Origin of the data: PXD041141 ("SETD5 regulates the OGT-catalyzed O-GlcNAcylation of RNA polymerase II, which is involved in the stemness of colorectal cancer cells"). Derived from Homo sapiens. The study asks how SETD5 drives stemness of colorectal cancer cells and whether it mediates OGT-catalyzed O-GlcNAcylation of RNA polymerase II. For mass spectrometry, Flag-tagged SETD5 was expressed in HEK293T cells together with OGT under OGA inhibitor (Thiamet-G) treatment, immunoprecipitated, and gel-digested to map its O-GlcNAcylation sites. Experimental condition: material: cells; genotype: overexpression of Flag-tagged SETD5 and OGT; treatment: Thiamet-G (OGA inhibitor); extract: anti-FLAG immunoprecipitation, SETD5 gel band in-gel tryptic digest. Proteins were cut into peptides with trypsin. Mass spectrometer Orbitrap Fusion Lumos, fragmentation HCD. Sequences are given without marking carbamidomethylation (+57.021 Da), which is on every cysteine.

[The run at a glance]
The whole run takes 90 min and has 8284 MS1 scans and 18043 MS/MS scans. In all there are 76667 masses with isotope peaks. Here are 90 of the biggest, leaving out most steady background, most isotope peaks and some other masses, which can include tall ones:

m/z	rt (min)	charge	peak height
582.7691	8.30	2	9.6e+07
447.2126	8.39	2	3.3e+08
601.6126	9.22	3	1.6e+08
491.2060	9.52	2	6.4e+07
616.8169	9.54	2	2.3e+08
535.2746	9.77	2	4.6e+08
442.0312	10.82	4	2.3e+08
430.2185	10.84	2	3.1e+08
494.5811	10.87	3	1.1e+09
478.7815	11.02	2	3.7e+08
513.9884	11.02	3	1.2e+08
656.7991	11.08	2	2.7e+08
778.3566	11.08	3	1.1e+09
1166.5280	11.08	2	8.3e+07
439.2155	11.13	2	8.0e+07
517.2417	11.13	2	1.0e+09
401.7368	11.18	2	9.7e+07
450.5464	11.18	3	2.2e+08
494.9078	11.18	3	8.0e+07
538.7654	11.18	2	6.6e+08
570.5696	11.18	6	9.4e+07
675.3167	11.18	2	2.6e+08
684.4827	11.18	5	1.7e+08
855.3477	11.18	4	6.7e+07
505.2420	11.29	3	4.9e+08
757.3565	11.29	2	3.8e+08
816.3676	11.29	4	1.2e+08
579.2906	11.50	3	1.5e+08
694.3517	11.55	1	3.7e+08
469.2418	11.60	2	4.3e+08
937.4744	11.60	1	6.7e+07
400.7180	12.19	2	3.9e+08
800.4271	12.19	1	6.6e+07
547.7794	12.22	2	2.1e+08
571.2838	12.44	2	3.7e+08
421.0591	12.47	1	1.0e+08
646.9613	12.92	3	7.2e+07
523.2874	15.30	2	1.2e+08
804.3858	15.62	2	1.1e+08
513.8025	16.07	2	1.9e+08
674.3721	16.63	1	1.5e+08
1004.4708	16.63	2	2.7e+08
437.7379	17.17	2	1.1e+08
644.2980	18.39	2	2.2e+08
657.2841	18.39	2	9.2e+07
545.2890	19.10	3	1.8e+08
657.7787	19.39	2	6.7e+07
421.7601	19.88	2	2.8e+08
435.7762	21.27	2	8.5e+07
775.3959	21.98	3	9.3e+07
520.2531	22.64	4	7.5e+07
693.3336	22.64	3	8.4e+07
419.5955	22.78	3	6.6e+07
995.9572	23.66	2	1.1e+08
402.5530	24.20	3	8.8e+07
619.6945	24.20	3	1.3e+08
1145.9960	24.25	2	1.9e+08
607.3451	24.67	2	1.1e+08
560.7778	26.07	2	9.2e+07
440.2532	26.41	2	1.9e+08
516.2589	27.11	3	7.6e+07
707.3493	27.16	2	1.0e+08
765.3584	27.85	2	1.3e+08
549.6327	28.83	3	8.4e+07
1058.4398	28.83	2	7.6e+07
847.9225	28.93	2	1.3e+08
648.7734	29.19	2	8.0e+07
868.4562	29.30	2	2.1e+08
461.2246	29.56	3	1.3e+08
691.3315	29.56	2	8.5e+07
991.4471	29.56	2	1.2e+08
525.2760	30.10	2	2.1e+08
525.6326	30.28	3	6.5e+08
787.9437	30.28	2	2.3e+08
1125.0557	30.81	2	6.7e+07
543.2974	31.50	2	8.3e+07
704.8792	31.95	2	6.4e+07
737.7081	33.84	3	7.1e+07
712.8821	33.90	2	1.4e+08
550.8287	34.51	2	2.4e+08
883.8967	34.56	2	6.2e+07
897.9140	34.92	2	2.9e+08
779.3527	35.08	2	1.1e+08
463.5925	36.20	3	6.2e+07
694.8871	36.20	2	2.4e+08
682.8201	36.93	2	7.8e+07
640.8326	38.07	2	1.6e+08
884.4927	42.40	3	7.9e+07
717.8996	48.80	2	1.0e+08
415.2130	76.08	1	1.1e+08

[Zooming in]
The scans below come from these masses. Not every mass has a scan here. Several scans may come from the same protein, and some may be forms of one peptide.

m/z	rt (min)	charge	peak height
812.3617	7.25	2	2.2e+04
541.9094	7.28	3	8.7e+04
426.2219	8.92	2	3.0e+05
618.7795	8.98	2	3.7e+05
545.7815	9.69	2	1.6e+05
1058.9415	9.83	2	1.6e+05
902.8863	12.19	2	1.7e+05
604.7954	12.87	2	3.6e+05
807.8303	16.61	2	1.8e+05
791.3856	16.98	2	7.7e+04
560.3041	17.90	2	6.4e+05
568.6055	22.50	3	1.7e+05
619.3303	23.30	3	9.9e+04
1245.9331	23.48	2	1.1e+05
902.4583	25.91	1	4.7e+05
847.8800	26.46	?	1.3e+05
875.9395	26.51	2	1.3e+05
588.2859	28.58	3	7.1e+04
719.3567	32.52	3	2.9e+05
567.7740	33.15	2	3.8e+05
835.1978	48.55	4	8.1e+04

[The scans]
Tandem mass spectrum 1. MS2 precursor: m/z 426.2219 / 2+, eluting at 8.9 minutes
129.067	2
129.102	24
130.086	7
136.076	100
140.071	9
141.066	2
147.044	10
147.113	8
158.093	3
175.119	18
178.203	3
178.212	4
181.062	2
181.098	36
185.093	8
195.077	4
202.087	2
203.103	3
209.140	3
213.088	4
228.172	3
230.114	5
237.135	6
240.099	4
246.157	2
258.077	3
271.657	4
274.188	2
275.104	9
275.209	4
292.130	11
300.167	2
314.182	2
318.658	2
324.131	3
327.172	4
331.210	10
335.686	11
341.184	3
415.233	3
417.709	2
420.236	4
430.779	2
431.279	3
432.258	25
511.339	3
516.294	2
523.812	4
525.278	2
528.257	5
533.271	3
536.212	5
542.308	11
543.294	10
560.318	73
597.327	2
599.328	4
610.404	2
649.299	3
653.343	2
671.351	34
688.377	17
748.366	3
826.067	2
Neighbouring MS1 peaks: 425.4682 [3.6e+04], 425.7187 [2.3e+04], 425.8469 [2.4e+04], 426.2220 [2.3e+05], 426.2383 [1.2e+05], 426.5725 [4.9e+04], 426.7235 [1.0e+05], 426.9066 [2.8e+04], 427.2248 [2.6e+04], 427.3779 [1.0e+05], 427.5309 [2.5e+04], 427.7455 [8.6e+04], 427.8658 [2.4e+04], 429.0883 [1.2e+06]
Assignment: YQQTGVR
Chance of being right: 0.99
Protein: DNA excision repair protein ERCC-6 (ERCC6, Q03468)
Identified fragments:
mz,ion
136.076,immonium Y
158.093,y1-NH3
175.119,y1
230.114,internal QT
271.657,y5-H2O 2+
274.188,y2
275.104,b2-NH3
292.130,b2
314.182,y3-NH3
331.210,y3
335.686,y6-H2O 2+
415.233,y4-NH3
417.709,p-NH3 2+
432.258,y4
542.308,y5-H2O
543.294,y5-NH3
560.318,y5
671.351,y6-NH3
688.377,y6

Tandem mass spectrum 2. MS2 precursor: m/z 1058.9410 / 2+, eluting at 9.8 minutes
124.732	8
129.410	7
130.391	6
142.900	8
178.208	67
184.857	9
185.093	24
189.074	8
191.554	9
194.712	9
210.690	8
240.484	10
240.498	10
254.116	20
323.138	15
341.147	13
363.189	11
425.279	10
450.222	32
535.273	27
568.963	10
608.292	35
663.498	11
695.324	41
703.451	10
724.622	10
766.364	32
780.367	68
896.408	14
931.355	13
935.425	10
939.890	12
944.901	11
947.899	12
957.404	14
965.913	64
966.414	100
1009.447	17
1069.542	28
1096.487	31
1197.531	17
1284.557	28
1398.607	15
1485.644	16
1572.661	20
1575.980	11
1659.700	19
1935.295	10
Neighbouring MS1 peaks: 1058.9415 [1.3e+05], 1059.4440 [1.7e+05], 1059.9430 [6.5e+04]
Assignment: DAPSSSSSNSTSNEASGTSSEK
Chance of being right: 0.99
Protein: Zinc finger and BTB domain-containing protein 11 (ZBTB11, O95625)
Identified fragments:
mz,ion
363.189,y3
450.222,y4
608.292,y6
695.324,y7
766.364,y8
957.404,y20-NH3 2+
965.913,y20 2+
966.414,y20 2+ 13C
1009.447,y10
1096.487,y11
1197.531,y12
1284.557,y13
1398.607,y14
1485.644,y15
1572.661,y16
1659.700,y17

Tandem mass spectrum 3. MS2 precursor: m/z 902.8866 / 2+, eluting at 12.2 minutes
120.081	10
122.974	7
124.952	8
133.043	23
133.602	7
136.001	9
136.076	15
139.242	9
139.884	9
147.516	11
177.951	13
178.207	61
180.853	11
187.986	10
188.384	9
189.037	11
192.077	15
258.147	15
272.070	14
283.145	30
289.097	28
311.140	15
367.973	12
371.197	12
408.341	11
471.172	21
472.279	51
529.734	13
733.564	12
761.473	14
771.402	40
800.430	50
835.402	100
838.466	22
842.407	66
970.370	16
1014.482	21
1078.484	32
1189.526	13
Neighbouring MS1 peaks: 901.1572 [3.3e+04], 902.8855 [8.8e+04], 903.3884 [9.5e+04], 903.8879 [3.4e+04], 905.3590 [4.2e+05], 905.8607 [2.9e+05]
Assignment: FYCQQNEPNM(+15.99)TTQK
Chance of being right: 0.90
Protein: Zinc finger MYM-type protein 2 (ZMYM2, Q9UBW7)
Identified fragments:
mz,ion
120.081,immonium F
133.043,immonium C(cam)
136.076,immonium Y
258.147,y2-NH3
283.145,a2
311.140,b2
471.172,b3
771.402,y7-CH4SO
835.402,y7
970.370,b7
1078.484,y9
1189.526,y10-NH3

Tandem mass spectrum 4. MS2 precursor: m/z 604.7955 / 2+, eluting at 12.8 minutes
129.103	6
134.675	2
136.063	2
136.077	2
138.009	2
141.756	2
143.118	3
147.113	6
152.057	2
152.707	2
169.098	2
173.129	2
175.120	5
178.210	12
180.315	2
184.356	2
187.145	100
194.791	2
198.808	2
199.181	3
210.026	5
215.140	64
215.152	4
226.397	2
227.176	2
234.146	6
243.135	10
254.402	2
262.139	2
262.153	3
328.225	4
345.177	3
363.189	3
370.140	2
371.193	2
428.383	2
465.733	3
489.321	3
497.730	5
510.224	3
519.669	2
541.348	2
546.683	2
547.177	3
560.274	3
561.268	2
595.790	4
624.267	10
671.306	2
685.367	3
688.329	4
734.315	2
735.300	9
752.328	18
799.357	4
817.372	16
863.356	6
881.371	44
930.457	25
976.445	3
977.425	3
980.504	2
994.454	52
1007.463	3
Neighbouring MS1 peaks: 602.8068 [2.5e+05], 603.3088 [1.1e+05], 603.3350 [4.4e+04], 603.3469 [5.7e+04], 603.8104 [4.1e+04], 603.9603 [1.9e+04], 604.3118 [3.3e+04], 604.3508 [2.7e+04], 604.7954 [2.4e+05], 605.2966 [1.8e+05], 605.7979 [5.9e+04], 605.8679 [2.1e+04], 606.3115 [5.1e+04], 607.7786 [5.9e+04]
Assignment: TLLEQNM(+15.99)ESK
Chance of being right: 0.99
Protein: Girdin (CCDC88A, Q3V6T2)
Identified fragments:
mz,ion
129.103,y1-H2O
147.113,y1
187.145,a2
199.181,internal LL-CO
215.140,b2
227.176,internal LL
234.146,y2
243.135,internal LE
328.225,b3
345.177,y3-H2O
363.189,y3
371.193,internal LEQ
465.733,y8-CH4SO 2+
497.730,y8 2+
510.224,y4
560.274,y5-CH4SO
595.790,p-H2O 2+
624.267,y5
688.329,y6-CH4SO
734.315,y6-H2O
735.300,y6-NH3
752.328,y6
817.372,y7-CH4SO
863.356,y7-H2O
881.371,y7
930.457,y8-CH4SO
976.445,y8-H2O
977.425,y8-NH3
994.454,y8

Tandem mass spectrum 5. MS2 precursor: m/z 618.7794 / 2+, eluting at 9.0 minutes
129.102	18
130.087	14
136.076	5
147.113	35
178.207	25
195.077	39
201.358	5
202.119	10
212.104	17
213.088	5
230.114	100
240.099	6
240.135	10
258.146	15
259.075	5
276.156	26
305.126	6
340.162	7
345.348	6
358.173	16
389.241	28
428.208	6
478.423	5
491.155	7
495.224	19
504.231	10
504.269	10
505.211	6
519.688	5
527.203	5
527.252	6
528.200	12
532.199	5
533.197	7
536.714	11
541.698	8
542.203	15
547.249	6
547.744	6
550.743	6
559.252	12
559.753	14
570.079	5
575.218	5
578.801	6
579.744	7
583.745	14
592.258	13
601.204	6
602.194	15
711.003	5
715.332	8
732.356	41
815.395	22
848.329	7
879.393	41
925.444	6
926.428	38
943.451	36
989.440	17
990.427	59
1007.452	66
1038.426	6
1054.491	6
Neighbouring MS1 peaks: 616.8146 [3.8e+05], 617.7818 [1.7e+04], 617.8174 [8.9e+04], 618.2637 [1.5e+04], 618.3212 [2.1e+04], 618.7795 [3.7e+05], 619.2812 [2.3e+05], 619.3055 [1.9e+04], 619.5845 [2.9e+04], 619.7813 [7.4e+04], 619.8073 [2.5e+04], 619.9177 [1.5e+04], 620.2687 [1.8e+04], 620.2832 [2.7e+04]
Assignment: TQQM(+15.99)NNDLEK
Chance of being right: 0.99
Protein: Girdin (CCDC88A, Q3V6T2)
Identified fragments:
mz,ion
129.102,y1-H2O
130.087,y1-NH3
147.113,y1
202.119,a2
212.104,b2-H2O
213.088,b2-NH3
230.114,b2
258.146,y2-H2O
276.156,y2
340.162,b3-H2O
358.173,b3
389.241,y3
491.155,internal M(+15.99)NND
495.224,y8-H2O 2+
504.231,y8 2+
504.269,y4
505.211,b4
559.252,y9-H2O 2+
559.753,y9-NH3 2+
715.332,y6-NH3
732.356,y6
815.395,y7-CH4SO
848.329,b7
879.393,y7
943.451,y8-CH4SO
989.440,y8-H2O
990.427,y8-NH3
1007.452,y8

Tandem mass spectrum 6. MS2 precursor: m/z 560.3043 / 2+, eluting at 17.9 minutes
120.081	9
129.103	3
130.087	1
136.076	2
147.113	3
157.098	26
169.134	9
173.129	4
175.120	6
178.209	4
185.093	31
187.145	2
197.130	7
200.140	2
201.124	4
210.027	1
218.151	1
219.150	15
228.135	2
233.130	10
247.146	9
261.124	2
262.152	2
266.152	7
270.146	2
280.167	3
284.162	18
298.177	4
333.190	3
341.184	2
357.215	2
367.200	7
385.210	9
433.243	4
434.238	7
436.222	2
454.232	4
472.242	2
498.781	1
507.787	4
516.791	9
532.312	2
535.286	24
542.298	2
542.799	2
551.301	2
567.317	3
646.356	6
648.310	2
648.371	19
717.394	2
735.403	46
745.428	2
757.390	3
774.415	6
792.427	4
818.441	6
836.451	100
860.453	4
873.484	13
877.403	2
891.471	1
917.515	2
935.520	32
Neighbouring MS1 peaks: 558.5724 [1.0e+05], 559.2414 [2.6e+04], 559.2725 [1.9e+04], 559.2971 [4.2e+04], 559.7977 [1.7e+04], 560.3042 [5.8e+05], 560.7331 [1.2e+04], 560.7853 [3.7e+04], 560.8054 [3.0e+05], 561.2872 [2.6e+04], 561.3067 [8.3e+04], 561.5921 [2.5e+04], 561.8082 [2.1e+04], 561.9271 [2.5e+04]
Assignment: STVPSVSSISR
Chance of being right: 0.60
Protein: Isoform 2 of Paired box protein Pax-7 (PAX7, P23759-2), if the peptide is right
Identified fragments:
mz,ion
175.120,y1
262.152,y2
266.152,y5-H2O 2+
270.146,b3-H2O
280.167,internal TVP-H2O
284.162,internal VPS
298.177,internal TVP
357.215,a4
367.200,b4-H2O
385.210,b4
454.232,b5-H2O
472.242,b5
507.787,y10-H2O 2+
516.791,y10 2+
551.301,p-H2O 2+
648.371,y6
717.394,y7-H2O
735.403,y7

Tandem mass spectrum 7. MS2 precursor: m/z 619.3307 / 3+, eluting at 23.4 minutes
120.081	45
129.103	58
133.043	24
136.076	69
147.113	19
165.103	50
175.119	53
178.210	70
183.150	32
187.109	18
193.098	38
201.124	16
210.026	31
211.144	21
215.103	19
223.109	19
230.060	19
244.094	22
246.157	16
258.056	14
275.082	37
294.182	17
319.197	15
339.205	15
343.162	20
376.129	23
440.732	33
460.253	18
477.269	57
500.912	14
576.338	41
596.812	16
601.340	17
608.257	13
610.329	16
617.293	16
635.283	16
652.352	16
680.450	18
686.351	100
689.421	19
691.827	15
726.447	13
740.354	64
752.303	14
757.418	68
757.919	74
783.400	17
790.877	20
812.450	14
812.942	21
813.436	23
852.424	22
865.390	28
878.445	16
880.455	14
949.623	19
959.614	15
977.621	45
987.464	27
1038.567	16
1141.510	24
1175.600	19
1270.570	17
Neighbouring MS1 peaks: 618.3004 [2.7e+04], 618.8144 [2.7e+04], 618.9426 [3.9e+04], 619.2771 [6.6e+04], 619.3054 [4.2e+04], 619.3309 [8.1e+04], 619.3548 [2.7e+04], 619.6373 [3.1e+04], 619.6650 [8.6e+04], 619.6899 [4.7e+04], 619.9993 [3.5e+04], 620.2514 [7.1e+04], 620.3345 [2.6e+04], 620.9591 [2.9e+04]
Assignment: VDQPLKDQENLVASTAK
Chance of being right: 0.99
Protein: Zinc finger and BTB domain-containing protein 11 (ZBTB11, O95625)
Identified fragments:
mz,ion
129.103,y1-H2O
147.113,y1
187.109,a2
201.124,y2-NH3
215.103,b2
319.197,y3
339.205,internal QPL
343.162,b3
477.269,y5
576.338,y6
652.352,y12 2+
689.421,y7
757.418,y14 2+
757.919,y14 2+ 13C
812.450,y15-H2O 2+
812.942,y15-NH3 2+
813.436,y15-NH3 2+ 13C
1175.600,y11
Looks chimeric with: LLRPLSPVTPPPPNSGSK (3+, m/z 619.69): b6 680.450, y7 686.351, y8 783.400, y9 880.455, b9 977.621

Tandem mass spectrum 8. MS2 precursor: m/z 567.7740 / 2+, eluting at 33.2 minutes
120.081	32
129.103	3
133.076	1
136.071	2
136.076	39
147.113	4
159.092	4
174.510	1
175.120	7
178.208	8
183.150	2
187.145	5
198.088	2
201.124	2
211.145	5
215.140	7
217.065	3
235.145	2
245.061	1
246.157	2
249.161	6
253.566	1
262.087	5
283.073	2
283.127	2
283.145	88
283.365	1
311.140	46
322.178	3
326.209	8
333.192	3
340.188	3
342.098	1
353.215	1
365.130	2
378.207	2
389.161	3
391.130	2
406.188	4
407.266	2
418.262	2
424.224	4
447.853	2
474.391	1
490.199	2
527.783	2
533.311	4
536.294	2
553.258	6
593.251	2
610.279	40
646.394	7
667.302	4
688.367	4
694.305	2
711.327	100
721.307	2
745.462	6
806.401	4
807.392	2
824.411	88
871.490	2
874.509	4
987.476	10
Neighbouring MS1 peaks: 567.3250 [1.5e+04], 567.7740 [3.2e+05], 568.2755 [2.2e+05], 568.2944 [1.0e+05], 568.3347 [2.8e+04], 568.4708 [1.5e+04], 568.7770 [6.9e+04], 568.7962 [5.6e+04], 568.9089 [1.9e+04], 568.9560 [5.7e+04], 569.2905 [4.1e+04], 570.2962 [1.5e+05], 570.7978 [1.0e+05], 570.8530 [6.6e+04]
Assignment: FYITGFCAR
Chance of being right: 0.99
Protein: Zinc finger CCCH domain-containing protein 4 (ZC3H4, Q9UPT8)
Identified fragments:
mz,ion
120.081,immonium F
136.076,immonium Y
175.120,y1
187.145,internal IT-CO
215.140,internal IT
246.157,y2
283.145,a2
311.140,b2
365.130,internal GFC
389.161,y3-NH3
406.188,y3
424.224,b3
553.258,y4
593.251,y5-NH3
610.279,y5
694.305,y6-NH3
711.327,y6
806.401,y7-H2O
807.392,y7-NH3
824.411,y7
987.476,y8

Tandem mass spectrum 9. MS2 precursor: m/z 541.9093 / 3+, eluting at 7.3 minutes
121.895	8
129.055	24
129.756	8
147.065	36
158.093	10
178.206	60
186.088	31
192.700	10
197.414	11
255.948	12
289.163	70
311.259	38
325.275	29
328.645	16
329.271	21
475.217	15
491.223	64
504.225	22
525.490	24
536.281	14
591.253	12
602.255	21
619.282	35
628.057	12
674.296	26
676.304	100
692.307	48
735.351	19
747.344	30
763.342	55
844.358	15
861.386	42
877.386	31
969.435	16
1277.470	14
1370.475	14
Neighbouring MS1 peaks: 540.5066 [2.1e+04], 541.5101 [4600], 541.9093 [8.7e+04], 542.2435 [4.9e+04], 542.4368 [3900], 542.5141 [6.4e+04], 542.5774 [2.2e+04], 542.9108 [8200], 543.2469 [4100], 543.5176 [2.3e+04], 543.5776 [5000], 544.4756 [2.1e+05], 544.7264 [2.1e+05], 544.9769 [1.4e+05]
Assignment: M(+15.99)RAESTANAGQSDNR
Chance of being right: 0.99
Protein: Ankyrin repeat domain-containing protein 17 (ANKRD17, O75179)
Identified fragments:
mz,ion
158.093,y1-NH3
186.088,internal AN
289.163,y2
491.223,y4
504.225,b4
591.253,b5
602.255,y5-NH3
619.282,y5
674.296,b6-H2O
676.304,y6
692.307,b6
735.351,a7
747.344,y7
763.342,b7
844.358,y8-NH3
861.386,y8
877.386,b8

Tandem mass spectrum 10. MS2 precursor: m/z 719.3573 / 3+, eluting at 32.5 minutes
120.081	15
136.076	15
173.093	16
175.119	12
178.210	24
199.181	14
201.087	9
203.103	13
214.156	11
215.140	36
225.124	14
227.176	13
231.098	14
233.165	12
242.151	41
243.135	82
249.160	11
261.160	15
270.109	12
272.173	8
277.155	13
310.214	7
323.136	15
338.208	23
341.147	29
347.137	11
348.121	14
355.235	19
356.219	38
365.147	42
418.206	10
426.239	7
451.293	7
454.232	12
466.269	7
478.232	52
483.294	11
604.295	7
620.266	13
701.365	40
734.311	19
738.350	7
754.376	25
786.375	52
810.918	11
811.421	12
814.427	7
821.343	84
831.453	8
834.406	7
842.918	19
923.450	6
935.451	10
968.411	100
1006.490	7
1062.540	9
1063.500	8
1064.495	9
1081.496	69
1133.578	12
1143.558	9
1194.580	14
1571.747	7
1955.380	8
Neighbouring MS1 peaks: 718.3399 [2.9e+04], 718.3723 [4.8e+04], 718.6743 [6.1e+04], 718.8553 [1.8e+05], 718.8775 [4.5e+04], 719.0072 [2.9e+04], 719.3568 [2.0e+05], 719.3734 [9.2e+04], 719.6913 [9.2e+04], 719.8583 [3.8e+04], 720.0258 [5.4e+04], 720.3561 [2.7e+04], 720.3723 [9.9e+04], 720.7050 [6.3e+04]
Assignment: EASALLPTTEHDDLLVEM(+15.99)R
Chance of being right: 0.90
Protein: DNA excision repair protein ERCC-6 (ERCC6, Q03468)
Identified fragments:
mz,ion
173.093,a2
175.119,y1
201.087,b2
270.109,b3-H2O
341.147,b4-H2O
454.232,b5-H2O
738.350,b14-H2O 2+
754.376,y13-CH4SO 2+
786.375,y13 2+
810.918,y14-CH4SO 2+
811.421,y14-CH4SO 2+ 13C
834.406,y14-NH3 2+
842.918,y14 2+
1006.490,y8
1143.558,y9
1571.747,y13

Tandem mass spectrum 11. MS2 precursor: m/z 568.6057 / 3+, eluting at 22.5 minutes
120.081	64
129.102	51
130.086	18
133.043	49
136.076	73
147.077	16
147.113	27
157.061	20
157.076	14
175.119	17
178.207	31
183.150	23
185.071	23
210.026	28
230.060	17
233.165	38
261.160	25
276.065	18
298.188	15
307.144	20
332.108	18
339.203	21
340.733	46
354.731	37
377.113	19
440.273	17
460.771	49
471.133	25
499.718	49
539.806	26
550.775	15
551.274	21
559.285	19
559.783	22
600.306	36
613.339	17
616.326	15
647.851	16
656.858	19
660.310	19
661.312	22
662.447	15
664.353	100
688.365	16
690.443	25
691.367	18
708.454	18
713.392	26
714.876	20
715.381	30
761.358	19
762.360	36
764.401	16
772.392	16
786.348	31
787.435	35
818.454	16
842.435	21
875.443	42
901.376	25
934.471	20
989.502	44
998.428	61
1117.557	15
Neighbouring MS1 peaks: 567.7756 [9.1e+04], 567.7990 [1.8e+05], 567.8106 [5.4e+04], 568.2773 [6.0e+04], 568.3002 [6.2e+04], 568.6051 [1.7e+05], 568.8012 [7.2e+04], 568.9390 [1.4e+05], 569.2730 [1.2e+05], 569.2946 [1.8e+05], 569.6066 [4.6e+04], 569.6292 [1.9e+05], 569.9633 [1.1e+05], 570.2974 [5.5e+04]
Assignment: none found

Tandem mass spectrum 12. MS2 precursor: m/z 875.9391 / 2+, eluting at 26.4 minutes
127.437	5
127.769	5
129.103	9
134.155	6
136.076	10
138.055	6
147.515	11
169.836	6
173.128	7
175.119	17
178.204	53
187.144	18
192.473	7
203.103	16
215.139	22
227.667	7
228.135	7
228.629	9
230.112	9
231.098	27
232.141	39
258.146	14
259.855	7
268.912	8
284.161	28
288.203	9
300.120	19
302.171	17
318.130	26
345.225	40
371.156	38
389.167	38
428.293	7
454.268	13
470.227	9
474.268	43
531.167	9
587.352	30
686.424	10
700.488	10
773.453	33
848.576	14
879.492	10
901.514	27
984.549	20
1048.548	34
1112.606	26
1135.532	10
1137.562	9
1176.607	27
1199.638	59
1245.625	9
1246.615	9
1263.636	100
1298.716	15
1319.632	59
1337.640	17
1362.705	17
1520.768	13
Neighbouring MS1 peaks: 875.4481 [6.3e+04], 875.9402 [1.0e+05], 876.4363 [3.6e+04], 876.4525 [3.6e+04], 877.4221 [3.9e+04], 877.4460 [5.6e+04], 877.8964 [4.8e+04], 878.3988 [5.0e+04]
Assignment: TESAVSQM(+15.99)QSVIELGR
Chance of being right: 0.99
Protein: Isoleucine--tRNA ligase, cytoplasmic (IARS1, P41252)
Identified fragments:
mz,ion
175.119,y1
203.103,a2
231.098,b2
232.141,y2
258.146,internal SAV
300.120,b3-H2O
318.130,b3
345.225,y3
371.156,b4-H2O
389.167,b4
470.227,b5-H2O
474.268,y4
587.352,y5
686.424,y6
773.453,y7
901.514,y8
984.549,y9-CH4SO
1048.548,y9
1112.606,y10-CH4SO
1176.607,y10
1199.638,y11-CH4SO
1245.625,y11-H2O
1246.615,y11-NH3
1263.636,y11
1298.716,y12-CH4SO
1362.705,y12
1520.768,y14

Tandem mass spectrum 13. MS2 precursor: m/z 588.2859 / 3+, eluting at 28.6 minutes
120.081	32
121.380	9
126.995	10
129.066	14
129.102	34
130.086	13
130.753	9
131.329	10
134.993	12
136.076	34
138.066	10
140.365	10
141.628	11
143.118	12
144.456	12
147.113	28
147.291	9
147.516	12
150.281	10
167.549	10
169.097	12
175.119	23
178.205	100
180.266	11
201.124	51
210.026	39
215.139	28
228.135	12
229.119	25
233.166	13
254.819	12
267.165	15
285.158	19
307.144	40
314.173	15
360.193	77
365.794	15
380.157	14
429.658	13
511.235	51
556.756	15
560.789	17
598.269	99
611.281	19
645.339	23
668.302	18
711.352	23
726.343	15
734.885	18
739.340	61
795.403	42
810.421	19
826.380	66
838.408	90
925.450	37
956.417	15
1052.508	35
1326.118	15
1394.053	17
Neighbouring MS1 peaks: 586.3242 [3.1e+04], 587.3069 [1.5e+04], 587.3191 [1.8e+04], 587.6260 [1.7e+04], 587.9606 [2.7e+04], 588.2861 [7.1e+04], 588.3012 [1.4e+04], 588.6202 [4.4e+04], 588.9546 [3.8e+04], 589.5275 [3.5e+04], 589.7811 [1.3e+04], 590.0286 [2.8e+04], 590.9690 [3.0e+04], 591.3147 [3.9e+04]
Assignment: GAVSSHEAVVDLSGFCK
Chance of being right: 0.99
Protein: Zinc finger and BTB domain-containing protein 11 (ZBTB11, O95625)
Identified fragments:
mz,ion
120.081,immonium F
129.066,b2
129.102,y1-H2O
130.086,y1-NH3
147.113,y1
201.124,internal LS
228.135,b3
229.119,internal DL
307.144,y2
314.173,internal VVD
511.235,y4
598.269,y5
668.302,b7
711.352,y6
739.340,b8
826.380,y7
838.408,b9
925.450,y8
1052.508,b11

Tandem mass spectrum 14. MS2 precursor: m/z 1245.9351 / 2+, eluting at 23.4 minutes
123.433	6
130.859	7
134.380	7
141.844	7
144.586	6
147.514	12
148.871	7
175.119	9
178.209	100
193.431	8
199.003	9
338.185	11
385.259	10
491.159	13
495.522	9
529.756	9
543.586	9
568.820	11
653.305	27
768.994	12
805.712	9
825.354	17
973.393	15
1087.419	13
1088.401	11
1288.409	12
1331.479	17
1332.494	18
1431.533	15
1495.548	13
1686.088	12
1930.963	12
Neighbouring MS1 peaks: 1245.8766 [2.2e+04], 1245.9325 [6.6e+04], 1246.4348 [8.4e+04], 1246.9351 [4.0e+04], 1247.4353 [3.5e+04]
Assignment: GGM(+15.99)NDDEDFYDEDM(+15.99)GDGGGGSYR
Chance of being right: 0.90
Protein: Zinc finger CCCH domain-containing protein 4 (ZC3H4, Q9UPT8)
Identified fragments:
mz,ion
175.119,y1
338.185,y2
491.159,b5
653.305,y7
825.354,y9
1087.419,y11
1331.479,y13
1332.494,y13 13C

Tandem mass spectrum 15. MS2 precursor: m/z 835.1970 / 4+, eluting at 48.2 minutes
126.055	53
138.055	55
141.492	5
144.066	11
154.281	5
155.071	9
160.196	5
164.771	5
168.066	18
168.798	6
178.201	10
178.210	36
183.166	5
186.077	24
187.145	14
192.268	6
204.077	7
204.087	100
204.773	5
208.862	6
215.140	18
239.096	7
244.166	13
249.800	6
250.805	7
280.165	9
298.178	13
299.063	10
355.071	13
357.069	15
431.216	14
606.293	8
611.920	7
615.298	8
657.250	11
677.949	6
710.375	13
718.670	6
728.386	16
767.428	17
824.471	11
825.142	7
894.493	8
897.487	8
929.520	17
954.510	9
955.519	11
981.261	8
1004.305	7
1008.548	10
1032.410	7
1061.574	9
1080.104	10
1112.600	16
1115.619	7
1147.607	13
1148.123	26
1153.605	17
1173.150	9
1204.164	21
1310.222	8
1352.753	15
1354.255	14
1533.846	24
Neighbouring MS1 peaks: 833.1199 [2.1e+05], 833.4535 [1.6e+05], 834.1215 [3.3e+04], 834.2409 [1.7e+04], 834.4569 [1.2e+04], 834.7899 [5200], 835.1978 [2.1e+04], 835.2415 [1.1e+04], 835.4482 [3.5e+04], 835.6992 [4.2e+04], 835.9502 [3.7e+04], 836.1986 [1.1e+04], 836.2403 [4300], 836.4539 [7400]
Assignment: none found

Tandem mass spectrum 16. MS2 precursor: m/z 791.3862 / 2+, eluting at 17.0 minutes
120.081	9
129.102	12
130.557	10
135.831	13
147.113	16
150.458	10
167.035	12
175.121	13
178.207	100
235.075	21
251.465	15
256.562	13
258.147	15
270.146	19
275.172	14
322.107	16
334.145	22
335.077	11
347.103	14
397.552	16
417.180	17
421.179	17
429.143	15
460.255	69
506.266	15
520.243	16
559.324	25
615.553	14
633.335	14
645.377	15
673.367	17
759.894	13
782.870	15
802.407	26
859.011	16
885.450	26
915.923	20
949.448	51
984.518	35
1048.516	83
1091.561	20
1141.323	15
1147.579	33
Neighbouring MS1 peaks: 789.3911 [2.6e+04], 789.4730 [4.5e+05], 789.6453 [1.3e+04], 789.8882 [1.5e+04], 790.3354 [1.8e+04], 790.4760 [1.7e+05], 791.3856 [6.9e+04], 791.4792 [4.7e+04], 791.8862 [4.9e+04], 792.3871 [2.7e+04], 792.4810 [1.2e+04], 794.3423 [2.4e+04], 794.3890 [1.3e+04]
Assignment: ISSM(+15.99)VVM(+15.99)ENVGQQK
Chance of being right: 0.99
Protein: ATP-dependent DNA helicase Q1 (RECQL, P46063)
Identified fragments:
mz,ion
129.102,y1-H2O
147.113,y1
235.075,internal SM(+15.99)
258.147,y2-NH3
270.146,b3-H2O
275.172,y2
322.107,internal SSM(+15.99)
334.145,internal SM(+15.99)V
417.180,b4-H2O
421.179,internal SSM(+15.99)V
460.255,y4
559.324,y5
633.335,b6
673.367,y6
782.870,p-NH3 2+
802.407,y7
885.450,y8-CH4SO
949.448,y8
984.518,y9-CH4SO
1048.516,y9
1147.579,y10

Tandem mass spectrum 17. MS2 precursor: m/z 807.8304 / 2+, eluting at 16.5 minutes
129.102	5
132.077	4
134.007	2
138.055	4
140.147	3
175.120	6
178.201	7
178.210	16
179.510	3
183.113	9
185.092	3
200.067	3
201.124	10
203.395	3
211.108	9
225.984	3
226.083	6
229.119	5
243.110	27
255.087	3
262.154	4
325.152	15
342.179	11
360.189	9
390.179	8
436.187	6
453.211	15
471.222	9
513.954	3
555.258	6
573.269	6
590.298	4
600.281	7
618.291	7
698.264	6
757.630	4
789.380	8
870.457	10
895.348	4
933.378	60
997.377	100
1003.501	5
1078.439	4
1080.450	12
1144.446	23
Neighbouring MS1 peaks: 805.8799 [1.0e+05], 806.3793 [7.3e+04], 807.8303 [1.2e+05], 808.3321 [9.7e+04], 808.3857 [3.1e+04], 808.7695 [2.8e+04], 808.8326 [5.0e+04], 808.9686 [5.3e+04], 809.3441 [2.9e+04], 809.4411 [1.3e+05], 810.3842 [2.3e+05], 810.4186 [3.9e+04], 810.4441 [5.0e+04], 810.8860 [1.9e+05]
Assignment: EVNQFPSDSECM(+15.99)R
Chance of being right: 0.90
Protein: Ankyrin repeat domain-containing protein 17 (ANKRD17, O75179)
Identified fragments:
mz,ion
175.120,y1
185.092,internal PS
201.124,a2
211.108,b2-H2O
229.119,b2
243.110,internal NQ
325.152,b3-H2O
342.179,internal VNQ
390.179,internal NQF
453.211,b4-H2O
471.222,b4
590.298,a5
600.281,b5-H2O
618.291,b5
698.264,y5
933.378,y8-CH4SO
997.377,y8
1080.450,y9-CH4SO
1144.446,y9

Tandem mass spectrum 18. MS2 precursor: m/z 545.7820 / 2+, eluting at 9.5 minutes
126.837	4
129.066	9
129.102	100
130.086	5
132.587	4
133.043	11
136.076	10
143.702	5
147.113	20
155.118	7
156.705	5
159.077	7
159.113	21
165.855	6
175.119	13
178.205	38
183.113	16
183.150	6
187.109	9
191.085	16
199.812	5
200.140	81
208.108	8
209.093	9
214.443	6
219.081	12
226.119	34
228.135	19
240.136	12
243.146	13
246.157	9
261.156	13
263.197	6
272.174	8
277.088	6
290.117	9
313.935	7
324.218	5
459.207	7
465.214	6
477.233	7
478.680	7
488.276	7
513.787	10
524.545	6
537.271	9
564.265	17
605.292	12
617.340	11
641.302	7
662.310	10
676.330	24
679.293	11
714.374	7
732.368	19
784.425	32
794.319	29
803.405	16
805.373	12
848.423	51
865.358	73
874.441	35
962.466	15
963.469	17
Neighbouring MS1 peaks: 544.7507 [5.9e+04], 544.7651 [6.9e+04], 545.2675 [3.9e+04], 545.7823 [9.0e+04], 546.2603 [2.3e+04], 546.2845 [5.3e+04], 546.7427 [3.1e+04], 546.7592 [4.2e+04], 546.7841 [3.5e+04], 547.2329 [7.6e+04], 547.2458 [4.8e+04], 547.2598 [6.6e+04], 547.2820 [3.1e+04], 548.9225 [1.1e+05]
Assignment: KNPLTM(+15.99)ENK
Chance of being right: 0.98
Protein: Zinc finger MYM-type protein 2 (ZMYM2, Q9UBW7)
Identified fragments:
mz,ion
129.102,y1-H2O
130.086,y1-NH3
147.113,y1
226.119,b2-NH3
243.146,b2
261.156,y2
513.787,p-CH4SO 2+
537.271,p-NH3 2+
784.425,y7-CH4SO
848.423,y7
962.466,y8
963.469,y8 13C

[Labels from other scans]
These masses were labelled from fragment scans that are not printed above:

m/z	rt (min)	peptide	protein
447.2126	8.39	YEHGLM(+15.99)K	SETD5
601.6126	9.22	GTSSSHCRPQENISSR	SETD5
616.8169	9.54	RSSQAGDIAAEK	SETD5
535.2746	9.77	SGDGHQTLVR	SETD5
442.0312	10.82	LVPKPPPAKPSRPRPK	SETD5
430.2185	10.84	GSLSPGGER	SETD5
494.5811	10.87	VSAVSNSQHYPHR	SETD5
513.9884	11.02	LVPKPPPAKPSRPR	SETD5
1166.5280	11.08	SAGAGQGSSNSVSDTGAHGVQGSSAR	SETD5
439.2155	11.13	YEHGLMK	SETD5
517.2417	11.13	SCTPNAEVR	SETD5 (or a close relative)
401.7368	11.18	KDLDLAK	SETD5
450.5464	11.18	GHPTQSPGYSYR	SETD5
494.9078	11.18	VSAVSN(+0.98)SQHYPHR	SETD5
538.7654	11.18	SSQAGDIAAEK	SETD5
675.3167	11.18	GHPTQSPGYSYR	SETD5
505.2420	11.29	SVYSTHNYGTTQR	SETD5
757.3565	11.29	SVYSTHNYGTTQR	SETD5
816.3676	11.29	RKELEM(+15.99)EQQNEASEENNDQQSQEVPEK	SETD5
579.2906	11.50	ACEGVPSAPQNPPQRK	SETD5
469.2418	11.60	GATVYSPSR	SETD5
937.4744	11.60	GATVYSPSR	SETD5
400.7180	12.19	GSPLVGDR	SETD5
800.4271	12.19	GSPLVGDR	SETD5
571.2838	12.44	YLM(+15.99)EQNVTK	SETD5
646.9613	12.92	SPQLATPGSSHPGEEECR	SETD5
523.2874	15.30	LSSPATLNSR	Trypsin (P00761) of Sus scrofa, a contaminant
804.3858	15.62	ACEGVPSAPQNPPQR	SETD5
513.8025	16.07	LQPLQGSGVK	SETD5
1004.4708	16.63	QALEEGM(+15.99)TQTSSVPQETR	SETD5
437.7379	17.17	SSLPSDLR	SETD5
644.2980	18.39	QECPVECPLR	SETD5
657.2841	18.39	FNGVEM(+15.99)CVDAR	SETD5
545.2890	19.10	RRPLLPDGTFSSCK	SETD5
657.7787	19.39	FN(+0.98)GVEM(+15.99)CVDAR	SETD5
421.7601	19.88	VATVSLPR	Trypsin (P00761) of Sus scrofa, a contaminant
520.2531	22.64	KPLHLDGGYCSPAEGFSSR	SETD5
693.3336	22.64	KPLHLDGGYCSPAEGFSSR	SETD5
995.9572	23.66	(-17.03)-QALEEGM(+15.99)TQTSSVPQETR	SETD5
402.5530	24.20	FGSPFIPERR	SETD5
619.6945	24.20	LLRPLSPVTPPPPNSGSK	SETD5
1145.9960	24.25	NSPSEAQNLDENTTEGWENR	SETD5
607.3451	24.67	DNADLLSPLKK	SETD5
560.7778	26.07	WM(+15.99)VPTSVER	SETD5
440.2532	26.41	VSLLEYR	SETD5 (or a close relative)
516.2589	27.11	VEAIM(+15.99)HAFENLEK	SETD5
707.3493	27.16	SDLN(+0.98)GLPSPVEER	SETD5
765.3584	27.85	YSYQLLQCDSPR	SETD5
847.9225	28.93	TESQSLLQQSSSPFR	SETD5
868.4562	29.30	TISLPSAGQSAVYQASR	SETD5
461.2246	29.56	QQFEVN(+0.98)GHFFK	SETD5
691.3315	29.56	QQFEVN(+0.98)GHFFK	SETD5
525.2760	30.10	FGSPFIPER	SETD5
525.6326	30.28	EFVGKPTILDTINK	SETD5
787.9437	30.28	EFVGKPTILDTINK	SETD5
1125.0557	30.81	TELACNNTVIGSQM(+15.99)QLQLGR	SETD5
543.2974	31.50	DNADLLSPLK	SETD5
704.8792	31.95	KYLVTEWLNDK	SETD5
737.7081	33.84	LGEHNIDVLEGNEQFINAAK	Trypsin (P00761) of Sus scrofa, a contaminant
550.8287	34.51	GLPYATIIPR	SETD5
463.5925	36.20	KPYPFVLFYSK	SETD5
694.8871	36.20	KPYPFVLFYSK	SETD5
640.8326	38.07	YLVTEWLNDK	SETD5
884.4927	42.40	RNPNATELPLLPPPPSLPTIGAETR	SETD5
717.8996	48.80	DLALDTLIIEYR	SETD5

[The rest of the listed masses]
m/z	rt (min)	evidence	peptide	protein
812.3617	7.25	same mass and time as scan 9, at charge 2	M(+15.99)RAESTANAGQSDNR	ANKRD17
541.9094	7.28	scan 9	M(+15.99)RAESTANAGQSDNR	ANKRD17
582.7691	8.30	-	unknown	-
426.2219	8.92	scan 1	YQQTGVR	ERCC6
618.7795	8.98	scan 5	TQQM(+15.99)NNDLEK	CCDC88A
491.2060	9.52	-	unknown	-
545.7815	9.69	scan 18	KNPLTM(+15.99)ENK	ZMYM2
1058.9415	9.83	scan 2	DAPSSSSSNSTSNEASGTSSEK	ZBTB11
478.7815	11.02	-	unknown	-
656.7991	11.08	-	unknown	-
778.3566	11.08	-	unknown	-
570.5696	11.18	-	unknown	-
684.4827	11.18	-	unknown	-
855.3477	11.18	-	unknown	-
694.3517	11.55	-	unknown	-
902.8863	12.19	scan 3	FYCQQNEPNM(+15.99)TTQK	ZMYM2
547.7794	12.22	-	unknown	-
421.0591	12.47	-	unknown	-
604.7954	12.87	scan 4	TLLEQNM(+15.99)ESK	CCDC88A
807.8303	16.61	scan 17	EVNQFPSDSECM(+15.99)R	ANKRD17
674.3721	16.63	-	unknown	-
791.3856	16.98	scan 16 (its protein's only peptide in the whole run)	ISSM(+15.99)VVM(+15.99)ENVGQQK	RECQL (rests on one peptide)
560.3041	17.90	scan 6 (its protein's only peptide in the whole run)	STVPSVSSISR (uncertain)	PAX7, if the peptide is right (rests on one peptide)
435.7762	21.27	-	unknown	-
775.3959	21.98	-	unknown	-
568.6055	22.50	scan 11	unknown	-
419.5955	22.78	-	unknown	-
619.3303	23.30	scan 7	VDQPLKDQENLVASTAK	ZBTB11
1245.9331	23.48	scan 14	GGM(+15.99)NDDEDFYDEDM(+15.99)GDGGGGSYR	ZC3H4
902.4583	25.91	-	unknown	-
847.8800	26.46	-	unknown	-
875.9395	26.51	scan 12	TESAVSQM(+15.99)QSVIELGR	IARS1
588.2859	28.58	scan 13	GAVSSHEAVVDLSGFCK	ZBTB11
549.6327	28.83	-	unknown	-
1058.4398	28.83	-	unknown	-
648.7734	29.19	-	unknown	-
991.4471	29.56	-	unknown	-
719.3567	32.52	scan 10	EASALLPTTEHDDLLVEM(+15.99)R	ERCC6
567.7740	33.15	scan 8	FYITGFCAR	ZC3H4
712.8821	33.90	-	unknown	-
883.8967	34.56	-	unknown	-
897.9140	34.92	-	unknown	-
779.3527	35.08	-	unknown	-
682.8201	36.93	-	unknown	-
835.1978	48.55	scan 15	unknown	-
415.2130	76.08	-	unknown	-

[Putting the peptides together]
- Scans 1 and 10: 2 peptides of DNA excision repair protein ERCC-6 (ERCC6, Q03468). These scans cover residues 510-516 and 1414-1432 of its 1493 residues.
- Scans 2, 7 and 13: 3 peptides of Zinc finger and BTB domain-containing protein 11 (ZBTB11, O95625). These scans cover residues 247-263, 477-493 and 623-644 of its 1053 residues.
- Scans 3 and 18: 2 peptides of Zinc finger MYM-type protein 2 (ZMYM2, Q9UBW7). These scans cover residues 799-812 and 1249-1257 of its 1377 residues.
- Scans 4 and 5: 2 peptides of Girdin (CCDC88A, Q3V6T2). These scans cover residues 918-927 and 1340-1349 of its 1871 residues.
- Scans 8 and 14: 2 peptides of Zinc finger CCCH domain-containing protein 4 (ZC3H4, Q9UPT8). These scans cover residues 355-377 and 427-435 of its 1303 residues.
- Scans 9 and 17: 2 peptides of Ankyrin repeat domain-containing protein 17 (ANKRD17, O75179). These scans cover residues 222-236 and 1408-1420 of its 2603 residues.